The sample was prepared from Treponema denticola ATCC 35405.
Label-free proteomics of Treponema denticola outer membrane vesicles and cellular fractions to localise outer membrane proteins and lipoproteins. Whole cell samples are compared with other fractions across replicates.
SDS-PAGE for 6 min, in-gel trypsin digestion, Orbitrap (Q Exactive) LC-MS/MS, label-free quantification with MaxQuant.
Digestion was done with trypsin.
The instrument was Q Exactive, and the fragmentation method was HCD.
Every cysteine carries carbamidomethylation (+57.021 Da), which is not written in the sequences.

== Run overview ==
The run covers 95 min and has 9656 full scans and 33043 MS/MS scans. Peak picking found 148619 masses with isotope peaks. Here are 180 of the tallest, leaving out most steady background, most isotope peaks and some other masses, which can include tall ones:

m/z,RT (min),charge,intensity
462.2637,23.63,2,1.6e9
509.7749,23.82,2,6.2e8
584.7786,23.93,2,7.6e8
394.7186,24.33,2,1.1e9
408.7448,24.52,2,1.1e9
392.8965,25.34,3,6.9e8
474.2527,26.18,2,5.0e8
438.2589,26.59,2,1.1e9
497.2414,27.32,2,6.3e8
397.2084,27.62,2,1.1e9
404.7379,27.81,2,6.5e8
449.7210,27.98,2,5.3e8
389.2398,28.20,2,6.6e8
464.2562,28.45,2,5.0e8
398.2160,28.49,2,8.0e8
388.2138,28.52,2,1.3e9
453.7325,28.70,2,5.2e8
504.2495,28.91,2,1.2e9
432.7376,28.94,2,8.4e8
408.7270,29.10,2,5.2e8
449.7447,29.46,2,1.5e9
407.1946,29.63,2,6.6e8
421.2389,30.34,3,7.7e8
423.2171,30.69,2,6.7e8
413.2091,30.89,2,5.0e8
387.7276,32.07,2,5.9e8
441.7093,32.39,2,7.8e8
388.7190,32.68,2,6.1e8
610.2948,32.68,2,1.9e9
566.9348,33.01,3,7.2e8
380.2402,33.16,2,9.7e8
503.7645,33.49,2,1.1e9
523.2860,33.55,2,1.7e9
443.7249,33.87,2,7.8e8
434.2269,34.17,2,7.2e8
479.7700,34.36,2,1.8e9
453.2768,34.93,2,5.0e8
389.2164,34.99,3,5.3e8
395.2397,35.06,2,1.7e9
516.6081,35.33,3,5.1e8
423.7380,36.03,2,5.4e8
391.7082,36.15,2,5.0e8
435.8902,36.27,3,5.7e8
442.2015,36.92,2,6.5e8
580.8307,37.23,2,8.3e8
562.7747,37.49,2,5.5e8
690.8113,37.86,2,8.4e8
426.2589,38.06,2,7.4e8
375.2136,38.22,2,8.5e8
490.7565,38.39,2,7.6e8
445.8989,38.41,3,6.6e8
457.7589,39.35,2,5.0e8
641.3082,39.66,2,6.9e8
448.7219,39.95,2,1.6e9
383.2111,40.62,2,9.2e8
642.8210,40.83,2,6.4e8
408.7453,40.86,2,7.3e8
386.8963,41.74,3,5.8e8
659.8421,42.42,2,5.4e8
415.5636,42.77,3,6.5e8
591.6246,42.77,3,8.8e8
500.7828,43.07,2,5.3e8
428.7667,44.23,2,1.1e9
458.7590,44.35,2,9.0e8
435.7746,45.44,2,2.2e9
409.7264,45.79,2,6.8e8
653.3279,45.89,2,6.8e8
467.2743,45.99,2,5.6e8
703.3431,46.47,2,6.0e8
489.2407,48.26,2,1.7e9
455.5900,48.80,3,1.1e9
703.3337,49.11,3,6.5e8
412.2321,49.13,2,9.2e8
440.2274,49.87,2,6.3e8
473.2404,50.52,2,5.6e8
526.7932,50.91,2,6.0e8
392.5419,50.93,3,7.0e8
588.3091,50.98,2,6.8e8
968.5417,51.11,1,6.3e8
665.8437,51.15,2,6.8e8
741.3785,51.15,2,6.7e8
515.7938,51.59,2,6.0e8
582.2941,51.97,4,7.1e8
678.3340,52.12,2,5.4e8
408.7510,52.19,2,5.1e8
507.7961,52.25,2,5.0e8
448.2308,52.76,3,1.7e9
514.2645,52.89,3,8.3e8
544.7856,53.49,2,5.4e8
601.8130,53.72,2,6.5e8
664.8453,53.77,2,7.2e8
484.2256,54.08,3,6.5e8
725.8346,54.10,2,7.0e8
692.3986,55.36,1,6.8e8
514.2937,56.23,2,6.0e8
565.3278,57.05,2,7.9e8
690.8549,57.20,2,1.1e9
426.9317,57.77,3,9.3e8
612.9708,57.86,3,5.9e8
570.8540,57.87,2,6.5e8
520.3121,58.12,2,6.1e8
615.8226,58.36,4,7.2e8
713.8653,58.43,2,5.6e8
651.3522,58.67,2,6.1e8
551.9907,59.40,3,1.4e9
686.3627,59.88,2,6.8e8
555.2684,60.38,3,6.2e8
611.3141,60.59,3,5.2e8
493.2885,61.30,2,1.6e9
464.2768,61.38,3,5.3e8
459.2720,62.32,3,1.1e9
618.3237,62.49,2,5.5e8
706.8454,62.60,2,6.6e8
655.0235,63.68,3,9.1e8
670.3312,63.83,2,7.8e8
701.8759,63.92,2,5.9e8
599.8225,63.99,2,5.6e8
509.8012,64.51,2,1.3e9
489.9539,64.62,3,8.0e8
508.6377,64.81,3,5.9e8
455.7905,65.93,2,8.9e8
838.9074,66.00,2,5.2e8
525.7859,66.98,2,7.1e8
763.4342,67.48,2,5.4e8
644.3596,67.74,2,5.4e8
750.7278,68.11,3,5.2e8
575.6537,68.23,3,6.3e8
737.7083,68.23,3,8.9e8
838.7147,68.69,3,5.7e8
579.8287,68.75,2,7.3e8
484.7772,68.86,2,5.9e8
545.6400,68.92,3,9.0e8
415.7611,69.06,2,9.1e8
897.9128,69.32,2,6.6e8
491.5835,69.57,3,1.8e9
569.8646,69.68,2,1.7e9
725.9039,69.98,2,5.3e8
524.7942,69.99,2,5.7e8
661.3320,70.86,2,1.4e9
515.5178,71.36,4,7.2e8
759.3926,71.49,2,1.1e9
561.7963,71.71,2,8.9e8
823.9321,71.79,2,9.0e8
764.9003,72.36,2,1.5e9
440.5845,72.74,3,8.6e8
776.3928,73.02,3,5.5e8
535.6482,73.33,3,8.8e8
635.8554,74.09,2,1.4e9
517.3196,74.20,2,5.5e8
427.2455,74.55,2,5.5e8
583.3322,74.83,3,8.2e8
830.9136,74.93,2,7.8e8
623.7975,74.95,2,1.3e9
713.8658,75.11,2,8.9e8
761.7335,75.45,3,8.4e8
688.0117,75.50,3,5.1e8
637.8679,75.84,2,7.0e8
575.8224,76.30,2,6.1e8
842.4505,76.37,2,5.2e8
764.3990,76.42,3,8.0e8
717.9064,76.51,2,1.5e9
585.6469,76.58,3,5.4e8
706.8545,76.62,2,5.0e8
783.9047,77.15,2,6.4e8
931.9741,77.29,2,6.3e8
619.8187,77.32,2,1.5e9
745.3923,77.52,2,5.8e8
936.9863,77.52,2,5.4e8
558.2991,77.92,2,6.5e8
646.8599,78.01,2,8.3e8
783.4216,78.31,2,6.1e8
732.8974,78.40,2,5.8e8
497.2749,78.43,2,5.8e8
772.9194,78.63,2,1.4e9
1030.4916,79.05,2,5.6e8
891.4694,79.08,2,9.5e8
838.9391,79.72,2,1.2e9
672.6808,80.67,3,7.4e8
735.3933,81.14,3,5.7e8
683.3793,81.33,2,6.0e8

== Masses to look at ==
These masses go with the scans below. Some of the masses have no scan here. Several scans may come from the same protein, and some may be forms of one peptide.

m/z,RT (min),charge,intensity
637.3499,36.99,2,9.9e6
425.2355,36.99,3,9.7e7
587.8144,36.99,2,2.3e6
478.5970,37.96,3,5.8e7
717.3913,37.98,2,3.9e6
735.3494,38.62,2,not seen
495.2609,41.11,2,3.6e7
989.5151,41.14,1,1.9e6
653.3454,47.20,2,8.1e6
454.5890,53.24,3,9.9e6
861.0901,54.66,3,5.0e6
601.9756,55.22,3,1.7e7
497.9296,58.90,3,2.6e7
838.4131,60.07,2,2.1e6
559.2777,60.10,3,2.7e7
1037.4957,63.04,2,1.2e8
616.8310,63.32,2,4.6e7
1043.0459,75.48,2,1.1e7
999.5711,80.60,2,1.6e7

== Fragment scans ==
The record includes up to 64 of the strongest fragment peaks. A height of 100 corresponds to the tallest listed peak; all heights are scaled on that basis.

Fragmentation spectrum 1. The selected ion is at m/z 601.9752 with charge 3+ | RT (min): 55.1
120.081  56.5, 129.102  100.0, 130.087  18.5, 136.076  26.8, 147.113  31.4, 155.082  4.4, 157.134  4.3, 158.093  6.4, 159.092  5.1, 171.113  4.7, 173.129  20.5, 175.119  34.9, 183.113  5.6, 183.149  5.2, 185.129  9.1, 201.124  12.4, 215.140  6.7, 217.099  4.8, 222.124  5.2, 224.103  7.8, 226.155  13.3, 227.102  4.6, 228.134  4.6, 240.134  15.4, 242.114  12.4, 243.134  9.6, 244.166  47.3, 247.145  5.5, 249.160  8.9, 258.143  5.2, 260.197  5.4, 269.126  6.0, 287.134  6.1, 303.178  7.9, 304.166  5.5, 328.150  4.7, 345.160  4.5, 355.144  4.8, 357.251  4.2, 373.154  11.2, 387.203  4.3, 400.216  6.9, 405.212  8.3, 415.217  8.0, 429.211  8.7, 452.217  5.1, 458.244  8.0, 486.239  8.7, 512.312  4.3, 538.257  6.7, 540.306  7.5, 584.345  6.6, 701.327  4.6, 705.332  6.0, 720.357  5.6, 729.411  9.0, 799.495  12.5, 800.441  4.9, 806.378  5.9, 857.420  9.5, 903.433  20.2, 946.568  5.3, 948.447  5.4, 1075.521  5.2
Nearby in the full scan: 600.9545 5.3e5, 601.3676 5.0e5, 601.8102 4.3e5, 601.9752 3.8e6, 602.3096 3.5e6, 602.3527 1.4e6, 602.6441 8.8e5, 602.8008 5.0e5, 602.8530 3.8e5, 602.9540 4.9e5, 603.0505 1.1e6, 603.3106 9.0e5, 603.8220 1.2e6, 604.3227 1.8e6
Putative peptide: KYIEEGHFAPGSMLPK
ID confidence: high, 90%
Peak labels: 120.081 imm(F), 129.102 y1-H2O, 130.087 y1-NH3, 136.076 imm(Y), 147.113 y1, 224.103 int(PGS-H2O), 226.155 y2-H2O, 242.114 int(PGS), 244.166 y2, 357.251 y3, 373.154 int(PGSM), 429.211 b7^2+, 486.239 int(PGSML), 720.357 b6, 800.441 y8, 857.420 b7, 1075.521 b9

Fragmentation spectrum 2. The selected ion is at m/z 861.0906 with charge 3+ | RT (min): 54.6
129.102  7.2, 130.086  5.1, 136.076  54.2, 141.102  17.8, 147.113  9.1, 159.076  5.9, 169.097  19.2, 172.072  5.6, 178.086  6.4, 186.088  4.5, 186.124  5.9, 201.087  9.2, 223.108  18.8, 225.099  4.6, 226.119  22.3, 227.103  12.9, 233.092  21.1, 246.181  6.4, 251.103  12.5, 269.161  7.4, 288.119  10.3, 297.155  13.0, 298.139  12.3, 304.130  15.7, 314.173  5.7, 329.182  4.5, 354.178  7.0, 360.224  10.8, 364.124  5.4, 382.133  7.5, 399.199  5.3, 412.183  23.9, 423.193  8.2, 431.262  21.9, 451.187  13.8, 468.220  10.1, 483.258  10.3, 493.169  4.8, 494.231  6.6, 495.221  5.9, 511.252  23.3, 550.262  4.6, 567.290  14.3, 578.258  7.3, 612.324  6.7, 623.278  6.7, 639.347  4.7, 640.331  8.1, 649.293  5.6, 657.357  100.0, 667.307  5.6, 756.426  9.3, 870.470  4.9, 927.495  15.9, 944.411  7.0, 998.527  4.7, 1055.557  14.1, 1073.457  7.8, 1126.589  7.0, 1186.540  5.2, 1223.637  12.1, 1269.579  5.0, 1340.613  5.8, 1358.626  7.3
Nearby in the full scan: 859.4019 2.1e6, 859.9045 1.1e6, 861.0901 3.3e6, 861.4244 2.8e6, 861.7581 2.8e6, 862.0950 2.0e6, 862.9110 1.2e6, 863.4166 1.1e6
Putative peptide: unidentified

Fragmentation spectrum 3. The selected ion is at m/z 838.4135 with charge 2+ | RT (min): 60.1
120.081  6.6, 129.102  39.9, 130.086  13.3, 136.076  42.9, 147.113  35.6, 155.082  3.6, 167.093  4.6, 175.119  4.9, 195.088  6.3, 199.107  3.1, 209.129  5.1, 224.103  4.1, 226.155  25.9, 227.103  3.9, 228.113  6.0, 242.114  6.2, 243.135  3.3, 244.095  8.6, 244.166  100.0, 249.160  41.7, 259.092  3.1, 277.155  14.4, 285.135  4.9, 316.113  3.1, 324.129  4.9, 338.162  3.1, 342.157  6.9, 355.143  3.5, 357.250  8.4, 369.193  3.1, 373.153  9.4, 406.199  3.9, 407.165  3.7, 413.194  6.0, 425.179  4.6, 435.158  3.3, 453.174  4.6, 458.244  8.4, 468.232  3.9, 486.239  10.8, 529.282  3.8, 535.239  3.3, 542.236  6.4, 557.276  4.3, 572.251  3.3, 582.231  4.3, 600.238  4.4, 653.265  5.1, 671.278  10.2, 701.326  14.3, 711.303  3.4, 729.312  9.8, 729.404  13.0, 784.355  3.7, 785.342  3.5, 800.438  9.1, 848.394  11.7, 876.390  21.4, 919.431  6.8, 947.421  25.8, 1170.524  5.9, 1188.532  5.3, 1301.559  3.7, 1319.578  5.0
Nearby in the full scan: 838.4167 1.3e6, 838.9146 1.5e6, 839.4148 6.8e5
Against scan 1, this peptide measures about 128.09 Da lighter. The peaks in common include that scan's y1, y2, y3 and y8. Shifted by that mass: scan 1's b7 to 729.312 (b6 here), b9 to 947.421 (b8 here).
Putative peptide: YIEEGHFAPGSMLPK
ID confidence: very high, 99%
Peak labels: 120.081 imm(F), 129.102 y1-H2O, 130.086 y1-NH3, 136.076 imm(Y), 147.113 y1, 155.082 int(PG), 167.093 int(GH-CO), 195.088 int(GH), 224.103 int(PGS-H2O), 226.155 y2-H2O, 242.114 int(PGS), 243.135 int(IE), 244.166 y2, 249.160 a2, 259.092 int(EE), 277.155 b2, 285.135 int(HF), 316.113 int(EEG), 324.129 int(EGH), 342.157 int(GHF), 357.250 y3, 373.153 int(PGSM), 406.199 b3, 413.194 int(GHFA), 453.174 int(EEGH), 486.239 int(PGSML), 535.239 b4, 701.326 a6, 711.303 b6-H2O, 729.312 b6, 729.404 y7, 800.438 y8, 848.394 a7, 876.390 b7, 919.431 a8, 947.421 b8, 1170.524 b11-H2O, 1188.532 b11, 1301.559 b12-H2O, 1319.578 b12

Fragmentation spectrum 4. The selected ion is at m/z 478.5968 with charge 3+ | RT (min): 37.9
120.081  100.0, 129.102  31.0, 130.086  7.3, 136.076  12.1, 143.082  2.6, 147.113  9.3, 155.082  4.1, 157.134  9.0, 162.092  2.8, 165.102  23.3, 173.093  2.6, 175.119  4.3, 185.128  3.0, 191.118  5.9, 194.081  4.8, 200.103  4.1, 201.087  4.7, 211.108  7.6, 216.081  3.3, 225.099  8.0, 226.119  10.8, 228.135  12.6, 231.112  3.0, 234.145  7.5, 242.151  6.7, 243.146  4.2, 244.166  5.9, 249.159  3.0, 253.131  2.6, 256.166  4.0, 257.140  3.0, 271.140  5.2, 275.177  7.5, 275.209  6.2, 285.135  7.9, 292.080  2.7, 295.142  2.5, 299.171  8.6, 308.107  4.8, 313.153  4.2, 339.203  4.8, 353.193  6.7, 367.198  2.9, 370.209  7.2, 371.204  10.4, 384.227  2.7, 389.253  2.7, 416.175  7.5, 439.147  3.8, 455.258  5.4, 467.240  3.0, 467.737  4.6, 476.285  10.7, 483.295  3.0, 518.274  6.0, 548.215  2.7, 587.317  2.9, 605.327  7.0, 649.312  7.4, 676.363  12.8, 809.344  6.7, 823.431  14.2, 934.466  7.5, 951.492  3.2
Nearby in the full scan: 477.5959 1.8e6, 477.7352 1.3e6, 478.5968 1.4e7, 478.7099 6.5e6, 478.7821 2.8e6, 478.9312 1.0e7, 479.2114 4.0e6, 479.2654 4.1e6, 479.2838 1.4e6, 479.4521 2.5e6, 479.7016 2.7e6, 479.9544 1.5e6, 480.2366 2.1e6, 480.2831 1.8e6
Putative peptide: VQAAIQFAESNKK
ID confidence: very high, 99%
Peak labels: 120.081 imm(F), 129.102 y1-H2O, 130.086 y1-NH3, 143.082 int(AA), 147.113 y1, 157.134 int(AI-CO), 173.093 int(AE-CO), 185.128 int(AI), 200.103 int(QA), 201.087 int(AE), 211.108 b2-NH3, 228.135 b2, 242.151 int(IQ), 243.146 int(NK), 256.166 int(AAI), 271.140 int(QAA), 275.209 y2, 299.171 b3, 370.209 b4, 384.227 int(QAAI), 389.253 y3, 467.240 y8-H2O^2+, 467.737 y8-NH3^2+, 476.285 y4, 483.295 b5, 587.317 y5-H2O, 605.327 y5, 676.363 y6, 823.431 y7, 934.466 y8-NH3, 951.492 y8

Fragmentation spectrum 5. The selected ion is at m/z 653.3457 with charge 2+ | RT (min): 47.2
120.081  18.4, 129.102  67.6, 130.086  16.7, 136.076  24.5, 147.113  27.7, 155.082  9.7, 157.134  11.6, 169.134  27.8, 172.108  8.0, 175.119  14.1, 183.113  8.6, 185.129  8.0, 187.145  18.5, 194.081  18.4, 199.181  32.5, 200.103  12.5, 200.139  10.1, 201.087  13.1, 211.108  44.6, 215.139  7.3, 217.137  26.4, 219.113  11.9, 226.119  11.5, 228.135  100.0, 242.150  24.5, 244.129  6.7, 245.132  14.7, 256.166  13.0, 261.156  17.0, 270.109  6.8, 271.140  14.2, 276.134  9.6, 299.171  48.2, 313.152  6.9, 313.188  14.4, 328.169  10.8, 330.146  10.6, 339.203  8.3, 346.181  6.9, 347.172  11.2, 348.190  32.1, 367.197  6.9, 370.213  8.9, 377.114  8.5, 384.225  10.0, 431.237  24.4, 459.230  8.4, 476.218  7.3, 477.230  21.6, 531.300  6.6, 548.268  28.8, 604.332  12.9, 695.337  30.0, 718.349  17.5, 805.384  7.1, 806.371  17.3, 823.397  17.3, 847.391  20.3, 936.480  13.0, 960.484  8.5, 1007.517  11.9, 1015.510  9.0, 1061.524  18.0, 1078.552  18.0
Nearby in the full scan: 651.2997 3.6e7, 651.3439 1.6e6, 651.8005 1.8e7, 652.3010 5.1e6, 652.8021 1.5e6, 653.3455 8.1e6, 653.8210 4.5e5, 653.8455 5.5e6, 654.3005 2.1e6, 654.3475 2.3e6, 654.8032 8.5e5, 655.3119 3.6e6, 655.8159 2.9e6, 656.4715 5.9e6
Against scan 4, this peptide measures about 128.09 Da lighter. Recurring here: scan 4's b2, b3, b4 and y1. Shifted by that mass: that scan's y3 to 261.156 (y2 here), y4 to 348.190 (y3 here), y5 to 477.230 (y4 here), y6 to 548.268 (y5 here), y7 to 695.337 (y6 here).
Putative peptide: VQAAIQFAESNK
ID confidence: very high, 99%
Peak labels: 120.081 imm(F), 129.102 y1-H2O, 130.086 y1-NH3, 147.113 y1, 157.134 int(AI-CO), 172.108 int(QA-CO), 185.129 int(AI), 200.103 int(QA), 200.139 a2, 201.087 int(AE), 211.108 b2-NH3, 219.113 int(FA), 228.135 b2, 242.150 int(IQ), 244.129 y2-NH3, 256.166 int(AAI), 261.156 y2, 271.140 int(QAA), 276.134 int(QF), 299.171 b3, 313.188 int(AIQ), 347.172 int(QFA), 348.190 y3, 370.213 b4, 384.225 int(QAAI), 476.218 int(QFAE), 477.230 y4, 548.268 y5, 695.337 y6, 805.384 y7-H2O, 806.371 y7-NH3, 823.397 y7, 936.480 y8, 1007.517 y9, 1061.524 y10-NH3, 1078.552 y10
Likely co-fragmented peptide: IMTIETADAANR (2+, m/z 653.33): 175.119 y1, 245.132 b2, 346.181 b3, 431.237 y4, 718.349 y7, 847.391 y8

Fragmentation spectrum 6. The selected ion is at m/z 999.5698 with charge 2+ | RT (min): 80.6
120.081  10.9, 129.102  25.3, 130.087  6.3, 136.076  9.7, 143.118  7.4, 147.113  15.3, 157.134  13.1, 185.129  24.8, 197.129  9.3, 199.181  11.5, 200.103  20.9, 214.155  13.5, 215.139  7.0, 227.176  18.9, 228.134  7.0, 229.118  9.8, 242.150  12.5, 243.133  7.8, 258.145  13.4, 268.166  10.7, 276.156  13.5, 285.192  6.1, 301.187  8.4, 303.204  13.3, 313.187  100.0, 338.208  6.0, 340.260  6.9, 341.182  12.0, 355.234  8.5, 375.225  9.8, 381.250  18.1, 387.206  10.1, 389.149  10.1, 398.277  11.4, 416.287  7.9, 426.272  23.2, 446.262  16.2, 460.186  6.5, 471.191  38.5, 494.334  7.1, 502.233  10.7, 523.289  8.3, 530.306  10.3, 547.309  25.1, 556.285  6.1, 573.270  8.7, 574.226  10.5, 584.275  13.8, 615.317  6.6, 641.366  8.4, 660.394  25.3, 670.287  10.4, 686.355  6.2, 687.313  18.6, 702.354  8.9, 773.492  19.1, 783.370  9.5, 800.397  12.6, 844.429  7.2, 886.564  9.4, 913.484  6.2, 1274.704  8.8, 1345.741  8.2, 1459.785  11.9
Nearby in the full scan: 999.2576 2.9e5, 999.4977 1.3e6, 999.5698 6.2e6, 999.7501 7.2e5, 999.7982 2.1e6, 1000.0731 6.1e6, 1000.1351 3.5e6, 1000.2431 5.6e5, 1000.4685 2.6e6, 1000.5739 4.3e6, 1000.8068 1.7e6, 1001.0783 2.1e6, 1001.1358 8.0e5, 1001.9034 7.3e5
Putative peptide: LAQLLNADCLIILTAVEK
ID confidence: very high, 99%
Peak labels: 129.102 y1-H2O, 130.087 y1-NH3, 147.113 y1, 157.134 a2, 185.129 b2, 258.145 y2-H2O, 276.156 y2, 285.192 a3, 313.187 b3, 340.260 int(LII), 355.234 int(QLL), 375.225 y3, 387.206 int(CLI), 389.149 int(DCL), 398.277 a4, 426.272 b4, 446.262 y4, 460.186 int(ADCL), 502.233 int(DCLI), 547.309 y5, 660.394 y6, 886.564 y8, 1274.704 y11, 1345.741 y12, 1459.785 y13

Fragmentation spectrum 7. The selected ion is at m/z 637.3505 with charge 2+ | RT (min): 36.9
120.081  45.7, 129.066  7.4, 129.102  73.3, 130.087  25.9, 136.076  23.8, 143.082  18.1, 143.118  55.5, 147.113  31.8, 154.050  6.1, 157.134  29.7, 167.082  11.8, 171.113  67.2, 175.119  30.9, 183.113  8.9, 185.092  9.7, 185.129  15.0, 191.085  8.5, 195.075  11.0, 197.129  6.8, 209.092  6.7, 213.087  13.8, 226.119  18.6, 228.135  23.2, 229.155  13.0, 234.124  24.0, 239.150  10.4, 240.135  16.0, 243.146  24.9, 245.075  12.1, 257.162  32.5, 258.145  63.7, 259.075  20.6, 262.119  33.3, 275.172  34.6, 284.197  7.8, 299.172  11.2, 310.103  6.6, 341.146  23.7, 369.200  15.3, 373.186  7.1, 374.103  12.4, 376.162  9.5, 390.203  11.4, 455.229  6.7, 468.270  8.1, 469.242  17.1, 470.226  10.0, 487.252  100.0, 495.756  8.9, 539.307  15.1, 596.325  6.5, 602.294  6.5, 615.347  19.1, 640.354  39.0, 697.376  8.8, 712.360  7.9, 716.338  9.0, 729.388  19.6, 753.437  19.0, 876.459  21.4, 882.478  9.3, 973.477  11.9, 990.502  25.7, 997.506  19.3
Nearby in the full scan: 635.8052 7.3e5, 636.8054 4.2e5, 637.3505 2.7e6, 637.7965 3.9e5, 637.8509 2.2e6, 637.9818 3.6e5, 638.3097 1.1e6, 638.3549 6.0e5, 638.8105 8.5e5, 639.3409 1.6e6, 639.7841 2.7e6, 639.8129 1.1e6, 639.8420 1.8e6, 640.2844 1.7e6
Putative peptide: VAINFNKPDQK
ID confidence: very high, 99%
Peak labels: 120.081 imm(F), 129.102 y1-H2O, 130.087 y1-NH3, 143.118 a2, 147.113 y1, 157.134 int(AI-CO), 171.113 b2, 185.092 int(PD-CO), 185.129 int(AI), 213.087 int(PD), 228.135 int(IN), 234.124 int(NF-CO), 243.146 int(NK), 257.162 y2-H2O, 258.145 y2-NH3, 262.119 int(NF), 275.172 y2, 284.197 b3, 299.172 y5-H2O^2+, 341.146 int(PDQ), 376.162 int(NFN), 390.203 y3, 469.242 y4-H2O, 470.226 y4-NH3, 487.252 y4, 495.756 y8^2+, 615.347 y5, 712.360 y6-NH3, 729.388 y6, 876.459 y7, 973.477 y8-NH3, 990.502 y8

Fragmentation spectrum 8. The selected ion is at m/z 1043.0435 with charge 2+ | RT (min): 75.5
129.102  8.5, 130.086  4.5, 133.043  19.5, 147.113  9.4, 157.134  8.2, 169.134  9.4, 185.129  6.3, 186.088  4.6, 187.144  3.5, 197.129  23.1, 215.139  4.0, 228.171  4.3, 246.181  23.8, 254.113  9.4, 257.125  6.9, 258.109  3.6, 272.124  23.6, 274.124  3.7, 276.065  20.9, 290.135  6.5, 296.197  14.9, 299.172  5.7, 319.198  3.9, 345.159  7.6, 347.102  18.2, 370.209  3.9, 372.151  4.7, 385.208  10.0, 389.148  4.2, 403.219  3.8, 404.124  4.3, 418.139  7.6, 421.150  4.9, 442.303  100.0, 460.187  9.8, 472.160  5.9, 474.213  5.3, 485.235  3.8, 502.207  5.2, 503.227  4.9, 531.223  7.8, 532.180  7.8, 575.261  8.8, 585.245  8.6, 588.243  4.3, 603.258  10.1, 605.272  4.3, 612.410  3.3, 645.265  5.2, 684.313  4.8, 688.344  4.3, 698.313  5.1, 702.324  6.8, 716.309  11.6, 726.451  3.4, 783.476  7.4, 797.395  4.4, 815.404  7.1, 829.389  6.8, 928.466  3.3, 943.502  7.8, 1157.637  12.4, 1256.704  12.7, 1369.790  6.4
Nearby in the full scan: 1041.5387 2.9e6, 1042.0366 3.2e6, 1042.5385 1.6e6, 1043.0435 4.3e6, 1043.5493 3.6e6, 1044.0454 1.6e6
Putative peptide: ALCDAGQIVITCGGGGIPVVK
ID confidence: very high, 99%
Peak labels: 129.102 y1-H2O, 130.086 y1-NH3, 133.043 imm(C(cam)), 147.113 y1, 157.134 a2, 169.134 int(PV-CO), 185.129 b2, 186.088 int(GQ), 187.144 int(IT-CO), 197.129 int(PV), 215.139 int(IT), 228.171 y2-H2O, 246.181 y2, 257.125 int(AGQ), 274.124 int(LC), 276.065 int(CD), 296.197 int(PVV), 299.172 int(GQI), 345.159 b3, 347.102 int(CDA), 370.209 int(AGQI), 372.151 int(DAGQ), 389.148 int(LCD), 404.124 int(CDAG), 442.303 y4, 460.187 b4, 503.227 a5, 531.223 b5, 588.243 b6, 612.410 y6, 716.309 b7, 726.451 y8, 783.476 y9, 829.389 b8, 928.466 b9, 943.502 y10, 1157.637 y12, 1256.704 y13, 1369.790 y14

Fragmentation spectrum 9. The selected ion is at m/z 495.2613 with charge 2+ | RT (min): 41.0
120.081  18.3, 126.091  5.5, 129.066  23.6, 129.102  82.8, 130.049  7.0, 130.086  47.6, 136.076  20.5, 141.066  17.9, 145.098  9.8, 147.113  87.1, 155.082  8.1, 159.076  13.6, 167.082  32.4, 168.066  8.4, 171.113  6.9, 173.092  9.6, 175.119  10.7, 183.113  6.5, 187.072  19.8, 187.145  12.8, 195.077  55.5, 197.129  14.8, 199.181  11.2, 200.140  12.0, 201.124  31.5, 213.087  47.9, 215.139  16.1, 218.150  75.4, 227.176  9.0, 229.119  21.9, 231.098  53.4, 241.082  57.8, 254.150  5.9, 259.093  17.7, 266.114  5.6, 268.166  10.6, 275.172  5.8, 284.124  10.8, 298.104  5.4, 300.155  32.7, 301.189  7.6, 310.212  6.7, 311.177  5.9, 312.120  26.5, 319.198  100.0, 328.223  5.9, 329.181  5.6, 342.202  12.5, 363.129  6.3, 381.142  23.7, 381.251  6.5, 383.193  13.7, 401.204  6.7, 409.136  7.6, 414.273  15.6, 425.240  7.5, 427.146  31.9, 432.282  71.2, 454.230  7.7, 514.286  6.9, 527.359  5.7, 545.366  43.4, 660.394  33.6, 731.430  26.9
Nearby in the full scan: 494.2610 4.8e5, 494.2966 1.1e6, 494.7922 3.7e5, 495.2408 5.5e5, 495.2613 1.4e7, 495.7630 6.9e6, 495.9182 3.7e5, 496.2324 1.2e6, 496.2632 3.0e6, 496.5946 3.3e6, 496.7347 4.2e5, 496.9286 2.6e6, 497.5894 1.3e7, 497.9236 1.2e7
Putative peptide: EEADILTAK
ID confidence: very high, 99%
Peak labels: 129.102 y1-H2O, 130.086 y1-NH3, 145.098 int(TA-CO), 147.113 y1, 155.082 int(TA-H2O), 159.076 int(AD-CO), 173.092 int(TA), 187.072 int(AD), 187.145 int(LT-CO), 197.129 int(LT-H2O), 199.181 int(IL-CO), 200.140 y2-H2O, 201.124 y2-NH3, 215.139 int(LT), 218.150 y2, 227.176 int(IL), 229.119 int(DI), 231.098 a2, 241.082 b2-H2O, 259.093 b2, 300.155 int(ADI), 301.189 y3-H2O, 310.212 int(ILT-H2O), 312.120 b3-H2O, 319.198 y3, 328.223 int(ILT), 342.202 int(DIL), 414.273 y4-H2O, 427.146 b4-H2O, 432.282 y4, 527.359 y5-H2O, 545.366 y5, 660.394 y6, 731.430 y7

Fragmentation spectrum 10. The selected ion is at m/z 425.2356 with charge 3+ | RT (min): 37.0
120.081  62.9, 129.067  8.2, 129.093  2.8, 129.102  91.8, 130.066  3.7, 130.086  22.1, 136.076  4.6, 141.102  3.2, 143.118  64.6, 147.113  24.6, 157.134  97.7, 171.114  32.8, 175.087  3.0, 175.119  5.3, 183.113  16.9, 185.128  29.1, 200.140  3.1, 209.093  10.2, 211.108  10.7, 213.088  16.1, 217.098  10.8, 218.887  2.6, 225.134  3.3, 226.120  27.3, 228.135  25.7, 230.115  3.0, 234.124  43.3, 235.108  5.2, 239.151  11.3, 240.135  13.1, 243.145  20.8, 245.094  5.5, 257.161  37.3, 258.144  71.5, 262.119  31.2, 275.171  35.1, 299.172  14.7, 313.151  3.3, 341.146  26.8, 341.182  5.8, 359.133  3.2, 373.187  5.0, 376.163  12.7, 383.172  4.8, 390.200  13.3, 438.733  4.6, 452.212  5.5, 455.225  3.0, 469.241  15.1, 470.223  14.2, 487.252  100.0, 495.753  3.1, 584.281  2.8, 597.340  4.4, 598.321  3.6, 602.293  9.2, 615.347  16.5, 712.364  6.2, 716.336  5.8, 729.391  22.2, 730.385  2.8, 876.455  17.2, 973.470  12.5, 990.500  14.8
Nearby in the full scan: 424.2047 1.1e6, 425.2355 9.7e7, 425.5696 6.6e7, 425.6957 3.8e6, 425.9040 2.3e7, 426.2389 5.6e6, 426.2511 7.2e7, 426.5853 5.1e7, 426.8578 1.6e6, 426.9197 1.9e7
The same neutral mass as scan 7, at another charge and at about the same time. Shared peaks include that scan's y2, y3, y4, y5, y6, y7, y8 and y8^2+.
Putative peptide: VAINFNKPDQK
ID confidence: very high, 99%
Peak labels: 120.081 imm(F), 129.102 y1-H2O, 130.086 y1-NH3, 143.118 a2, 147.113 y1, 157.134 int(AI-CO), 171.114 b2, 185.128 int(AI), 200.140 int(IN-CO), 213.088 int(PD), 228.135 int(IN), 234.124 int(NF-CO), 243.145 int(NK), 257.161 y2-H2O, 258.144 y2-NH3, 262.119 int(NF), 275.171 y2, 299.172 y5-H2O^2+, 341.146 int(PDQ), 341.182 int(KPD), 376.163 int(NFN), 390.200 y3, 438.733 y7^2+, 455.225 int(NKPD), 469.241 y4-H2O, 470.223 y4-NH3, 487.252 y4, 495.753 y8^2+, 597.340 y5-H2O, 598.321 y5-NH3, 615.347 y5, 712.364 y6-NH3, 729.391 y6, 876.455 y7, 973.470 y8-NH3, 990.500 y8

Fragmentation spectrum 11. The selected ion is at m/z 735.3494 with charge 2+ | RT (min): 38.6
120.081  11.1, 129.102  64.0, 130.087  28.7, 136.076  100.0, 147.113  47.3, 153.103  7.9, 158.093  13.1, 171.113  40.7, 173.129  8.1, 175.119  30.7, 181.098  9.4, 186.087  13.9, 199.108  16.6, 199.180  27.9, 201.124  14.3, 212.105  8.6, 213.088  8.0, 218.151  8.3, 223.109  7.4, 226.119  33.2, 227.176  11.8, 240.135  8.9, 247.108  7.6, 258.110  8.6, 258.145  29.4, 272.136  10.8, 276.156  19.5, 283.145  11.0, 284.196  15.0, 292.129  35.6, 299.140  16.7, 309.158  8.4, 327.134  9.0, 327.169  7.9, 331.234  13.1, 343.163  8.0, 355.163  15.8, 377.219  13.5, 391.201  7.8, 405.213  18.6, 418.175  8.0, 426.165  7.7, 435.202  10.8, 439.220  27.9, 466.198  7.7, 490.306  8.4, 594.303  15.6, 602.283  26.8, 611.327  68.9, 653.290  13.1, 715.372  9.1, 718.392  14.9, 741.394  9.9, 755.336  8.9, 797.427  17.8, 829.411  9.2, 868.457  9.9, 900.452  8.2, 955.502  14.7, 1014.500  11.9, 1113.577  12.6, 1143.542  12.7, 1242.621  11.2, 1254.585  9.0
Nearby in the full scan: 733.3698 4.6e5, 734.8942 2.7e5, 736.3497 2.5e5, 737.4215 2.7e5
Putative peptide: TPQENANLYYEK
ID confidence: very high, 99%
Peak labels: 129.102 y1-H2O, 130.087 y1-NH3, 136.076 imm(Y), 147.113 y1, 171.113 a2, 181.098 b2-H2O, 199.108 b2, 258.145 y2-H2O, 276.156 y2, 309.158 b3-H2O, 327.169 b3, 355.163 int(PQE), 391.201 int(NLY), 439.220 y3, 602.283 y4, 715.372 y5, 755.336 b7, 829.411 y6, 900.452 y7, 1014.500 y8, 1143.542 y9, 1254.585 y10-NH3

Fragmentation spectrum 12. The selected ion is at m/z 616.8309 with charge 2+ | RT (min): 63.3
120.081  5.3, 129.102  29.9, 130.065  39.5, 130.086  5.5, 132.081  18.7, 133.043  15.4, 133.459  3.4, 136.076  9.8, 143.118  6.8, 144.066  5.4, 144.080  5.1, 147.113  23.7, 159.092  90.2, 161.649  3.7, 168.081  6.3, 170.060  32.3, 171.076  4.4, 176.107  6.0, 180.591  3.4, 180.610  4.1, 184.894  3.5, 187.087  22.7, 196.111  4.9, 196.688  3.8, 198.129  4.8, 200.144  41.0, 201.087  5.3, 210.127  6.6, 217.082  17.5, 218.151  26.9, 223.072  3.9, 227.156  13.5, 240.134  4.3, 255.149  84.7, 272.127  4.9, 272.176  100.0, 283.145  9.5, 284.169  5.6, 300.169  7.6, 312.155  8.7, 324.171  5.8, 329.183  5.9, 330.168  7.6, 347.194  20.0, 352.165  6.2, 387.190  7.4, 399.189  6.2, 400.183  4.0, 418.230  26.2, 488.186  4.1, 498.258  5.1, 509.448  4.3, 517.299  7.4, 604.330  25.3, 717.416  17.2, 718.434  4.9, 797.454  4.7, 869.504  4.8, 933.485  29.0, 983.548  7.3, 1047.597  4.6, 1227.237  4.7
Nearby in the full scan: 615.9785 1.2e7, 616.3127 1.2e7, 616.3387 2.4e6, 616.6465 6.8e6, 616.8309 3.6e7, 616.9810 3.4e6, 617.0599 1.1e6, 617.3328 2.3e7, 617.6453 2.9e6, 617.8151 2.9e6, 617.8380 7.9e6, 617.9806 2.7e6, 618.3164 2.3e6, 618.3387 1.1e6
Putative peptide: WLSEISVAEAK
ID confidence: very high, 99%
Peak labels: 129.102 y1-H2O, 130.086 y1-NH3, 147.113 y1, 159.092 imm(W), 201.087 int(AE), 217.082 int(SE), 218.151 y2, 272.127 int(AEA), 272.176 a2, 300.169 b2, 329.183 y3-H2O, 330.168 y3-NH3, 347.194 y3, 387.190 int(SVAE), 418.230 y4, 517.299 y5, 604.330 y6, 717.416 y7, 933.485 y9

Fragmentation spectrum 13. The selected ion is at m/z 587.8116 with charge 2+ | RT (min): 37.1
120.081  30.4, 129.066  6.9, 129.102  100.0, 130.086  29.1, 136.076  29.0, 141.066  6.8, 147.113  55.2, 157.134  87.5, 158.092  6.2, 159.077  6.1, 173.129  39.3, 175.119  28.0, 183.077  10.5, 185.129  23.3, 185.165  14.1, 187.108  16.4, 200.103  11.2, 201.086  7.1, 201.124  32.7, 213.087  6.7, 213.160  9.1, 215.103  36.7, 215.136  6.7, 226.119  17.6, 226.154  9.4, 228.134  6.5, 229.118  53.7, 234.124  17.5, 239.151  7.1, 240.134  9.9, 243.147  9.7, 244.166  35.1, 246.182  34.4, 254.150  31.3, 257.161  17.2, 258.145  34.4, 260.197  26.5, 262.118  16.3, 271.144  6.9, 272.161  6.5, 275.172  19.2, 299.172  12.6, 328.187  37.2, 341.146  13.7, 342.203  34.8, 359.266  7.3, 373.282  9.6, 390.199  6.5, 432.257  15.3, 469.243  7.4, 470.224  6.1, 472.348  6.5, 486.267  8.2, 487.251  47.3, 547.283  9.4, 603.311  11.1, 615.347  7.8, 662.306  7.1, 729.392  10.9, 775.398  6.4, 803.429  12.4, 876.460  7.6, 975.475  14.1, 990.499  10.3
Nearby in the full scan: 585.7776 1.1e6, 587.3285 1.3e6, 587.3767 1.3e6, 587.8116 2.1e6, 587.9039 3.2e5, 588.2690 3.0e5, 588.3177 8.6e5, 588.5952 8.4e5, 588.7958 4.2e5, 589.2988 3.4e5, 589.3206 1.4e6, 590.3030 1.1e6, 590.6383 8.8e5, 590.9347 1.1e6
Against scan 10, the neutral mass is about 99.08 Da lighter. The two peak together, so the shorter may have broken off the longer in the ion source. Recurring here: scan 10's y1, y2, y3, y4, y5, y6, y7 and y8.
Putative peptide: AINFNKPDQK
ID confidence: high, 90%
Peak labels: 120.081 imm(F), 129.102 y1-H2O, 130.086 y1-NH3, 147.113 y1, 157.134 a2, 185.129 b2, 257.161 y2-H2O, 258.145 y2-NH3, 275.172 y2, 299.172 b3, 341.146 int(PDQ), 390.199 y3, 469.243 y4-H2O, 470.224 y4-NH3, 487.251 y4, 615.347 y5, 729.392 y6, 876.460 y7, 990.499 y8

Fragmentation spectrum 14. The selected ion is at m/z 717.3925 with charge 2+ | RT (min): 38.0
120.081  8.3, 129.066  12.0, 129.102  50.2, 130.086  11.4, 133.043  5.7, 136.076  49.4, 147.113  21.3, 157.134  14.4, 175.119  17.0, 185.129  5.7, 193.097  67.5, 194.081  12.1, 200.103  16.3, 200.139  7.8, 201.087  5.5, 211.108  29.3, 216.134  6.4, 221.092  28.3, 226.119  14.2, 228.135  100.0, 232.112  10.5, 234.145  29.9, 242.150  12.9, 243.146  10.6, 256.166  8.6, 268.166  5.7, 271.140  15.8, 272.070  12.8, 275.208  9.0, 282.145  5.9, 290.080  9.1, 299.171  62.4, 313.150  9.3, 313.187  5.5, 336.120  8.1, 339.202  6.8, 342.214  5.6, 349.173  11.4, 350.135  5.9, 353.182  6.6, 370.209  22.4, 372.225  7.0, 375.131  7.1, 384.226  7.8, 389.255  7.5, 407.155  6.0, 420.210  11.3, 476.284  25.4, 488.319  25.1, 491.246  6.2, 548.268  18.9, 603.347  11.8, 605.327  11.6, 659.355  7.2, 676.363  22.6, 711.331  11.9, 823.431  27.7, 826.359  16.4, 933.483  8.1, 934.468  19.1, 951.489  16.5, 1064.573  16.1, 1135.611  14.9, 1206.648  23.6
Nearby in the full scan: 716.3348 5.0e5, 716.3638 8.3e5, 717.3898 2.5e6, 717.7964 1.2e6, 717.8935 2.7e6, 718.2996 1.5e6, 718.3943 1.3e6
The same neutral mass as scan 4, in a different charge state and at about the same time. Recurring here: scan 4's y1, y2, y3, y4, y5, y6, y7 and y8.
Putative peptide: VQAAIQFAESNKK
ID confidence: very high, 99%
Peak labels: 120.081 imm(F), 129.102 y1-H2O, 130.086 y1-NH3, 147.113 y1, 157.134 int(AI-CO), 185.129 int(AI), 200.103 int(QA), 200.139 a2, 201.087 int(AE), 211.108 b2-NH3, 228.135 b2, 242.150 int(IQ), 243.146 int(NK), 256.166 int(AAI), 271.140 int(QAA), 275.208 y2, 282.145 b3-NH3, 299.171 b3, 313.187 int(AIQ), 342.214 a4, 353.182 b4-NH3, 370.209 b4, 372.225 y3-NH3, 384.226 int(QAAI), 389.255 y3, 476.284 y4, 605.327 y5, 676.363 y6, 823.431 y7, 933.483 y8-H2O, 934.468 y8-NH3, 951.489 y8, 1064.573 y9, 1135.611 y10, 1206.648 y11
Likely co-fragmented peptide: GYECVDYGAADSK (2+, m/z 717.80): 221.092 b2, 234.145 y2, 349.173 y3, 350.135 b3, 420.210 y4, 491.246 y5, 548.268 y6, 711.331 y7, 826.359 y8

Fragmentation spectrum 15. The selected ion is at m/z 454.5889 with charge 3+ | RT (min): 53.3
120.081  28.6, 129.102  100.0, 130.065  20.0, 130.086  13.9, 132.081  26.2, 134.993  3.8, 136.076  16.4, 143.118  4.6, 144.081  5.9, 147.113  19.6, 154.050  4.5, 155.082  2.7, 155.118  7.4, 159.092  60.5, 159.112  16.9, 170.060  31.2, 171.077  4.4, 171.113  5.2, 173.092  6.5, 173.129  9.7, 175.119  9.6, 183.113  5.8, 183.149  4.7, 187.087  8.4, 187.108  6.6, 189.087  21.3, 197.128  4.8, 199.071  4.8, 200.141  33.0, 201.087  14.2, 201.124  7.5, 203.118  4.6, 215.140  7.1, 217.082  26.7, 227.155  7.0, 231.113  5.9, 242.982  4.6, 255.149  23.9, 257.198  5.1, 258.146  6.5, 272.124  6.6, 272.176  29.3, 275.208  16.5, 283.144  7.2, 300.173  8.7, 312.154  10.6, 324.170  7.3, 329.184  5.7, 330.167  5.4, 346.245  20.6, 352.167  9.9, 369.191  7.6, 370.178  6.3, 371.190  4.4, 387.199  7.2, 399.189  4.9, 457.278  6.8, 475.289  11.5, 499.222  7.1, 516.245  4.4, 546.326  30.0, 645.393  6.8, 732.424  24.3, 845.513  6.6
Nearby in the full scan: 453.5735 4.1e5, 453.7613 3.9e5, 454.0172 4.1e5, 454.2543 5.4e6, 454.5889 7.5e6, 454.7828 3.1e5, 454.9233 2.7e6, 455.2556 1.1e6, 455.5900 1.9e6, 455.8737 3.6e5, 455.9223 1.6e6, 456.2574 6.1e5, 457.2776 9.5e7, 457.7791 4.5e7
Putative peptide: WLSEISVAEAKK isolated at M+1
ID confidence: very high, 99%
Peak labels: 129.102 y1-H2O, 130.086 y1-NH3, 147.113 y1, 159.092 imm(W), 257.198 y2-H2O, 258.146 int(SVA), 272.124 int(AEA), 272.176 a2, 275.208 y2, 300.173 b2, 312.154 int(LSE-H2O), 329.184 int(EAK), 330.167 int(LSE), 346.245 y3, 369.191 b3-H2O, 371.190 int(VAEA), 387.199 b3, 457.278 y4-H2O, 475.289 y4, 516.245 b4, 546.326 y5, 645.393 y6, 732.424 y7, 845.513 y8

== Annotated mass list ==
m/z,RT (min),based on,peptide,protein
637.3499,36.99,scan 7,VAINFNKPDQK,arcC
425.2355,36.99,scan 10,VAINFNKPDQK,arcC
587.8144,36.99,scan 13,AINFNKPDQK,arcC
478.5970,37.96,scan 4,VQAAIQFAESNKK,arcC
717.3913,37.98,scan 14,VQAAIQFAESNKK,arcC
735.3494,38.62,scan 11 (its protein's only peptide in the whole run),TPQENANLYYEK,"Fibronectin/fibrinogen-binding protein, internal deletion (Q73MD0) (rests on one peptide)"
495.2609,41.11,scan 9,EEADILTAK,arcC
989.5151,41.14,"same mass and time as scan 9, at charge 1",EEADILTAK,arcC
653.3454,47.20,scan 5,VQAAIQFAESNK,arcC
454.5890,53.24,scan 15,WLSEISVAEAKK isolated at M+1,arcC
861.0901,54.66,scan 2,no label,-
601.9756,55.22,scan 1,KYIEEGHFAPGSMLPK,arcC
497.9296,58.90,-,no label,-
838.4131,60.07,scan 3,YIEEGHFAPGSMLPK,arcC
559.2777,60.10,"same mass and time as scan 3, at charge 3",YIEEGHFAPGSMLPK,arcC
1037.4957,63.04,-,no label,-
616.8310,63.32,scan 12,WLSEISVAEAK,arcC
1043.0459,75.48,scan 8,ALCDAGQIVITCGGGGIPVVK,arcC
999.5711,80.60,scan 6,LAQLLNADCLIILTAVEK,arcC

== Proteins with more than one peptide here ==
- Scans 1, 3, 4, 5, 6, 7, 8, 9, 10, 12, 13, 14 and 15: 11 peptides of Carbamate kinase (arcC, Q73JT3). These scans cover residues 136-144, 176-196 and 217-285 of its 309 residues.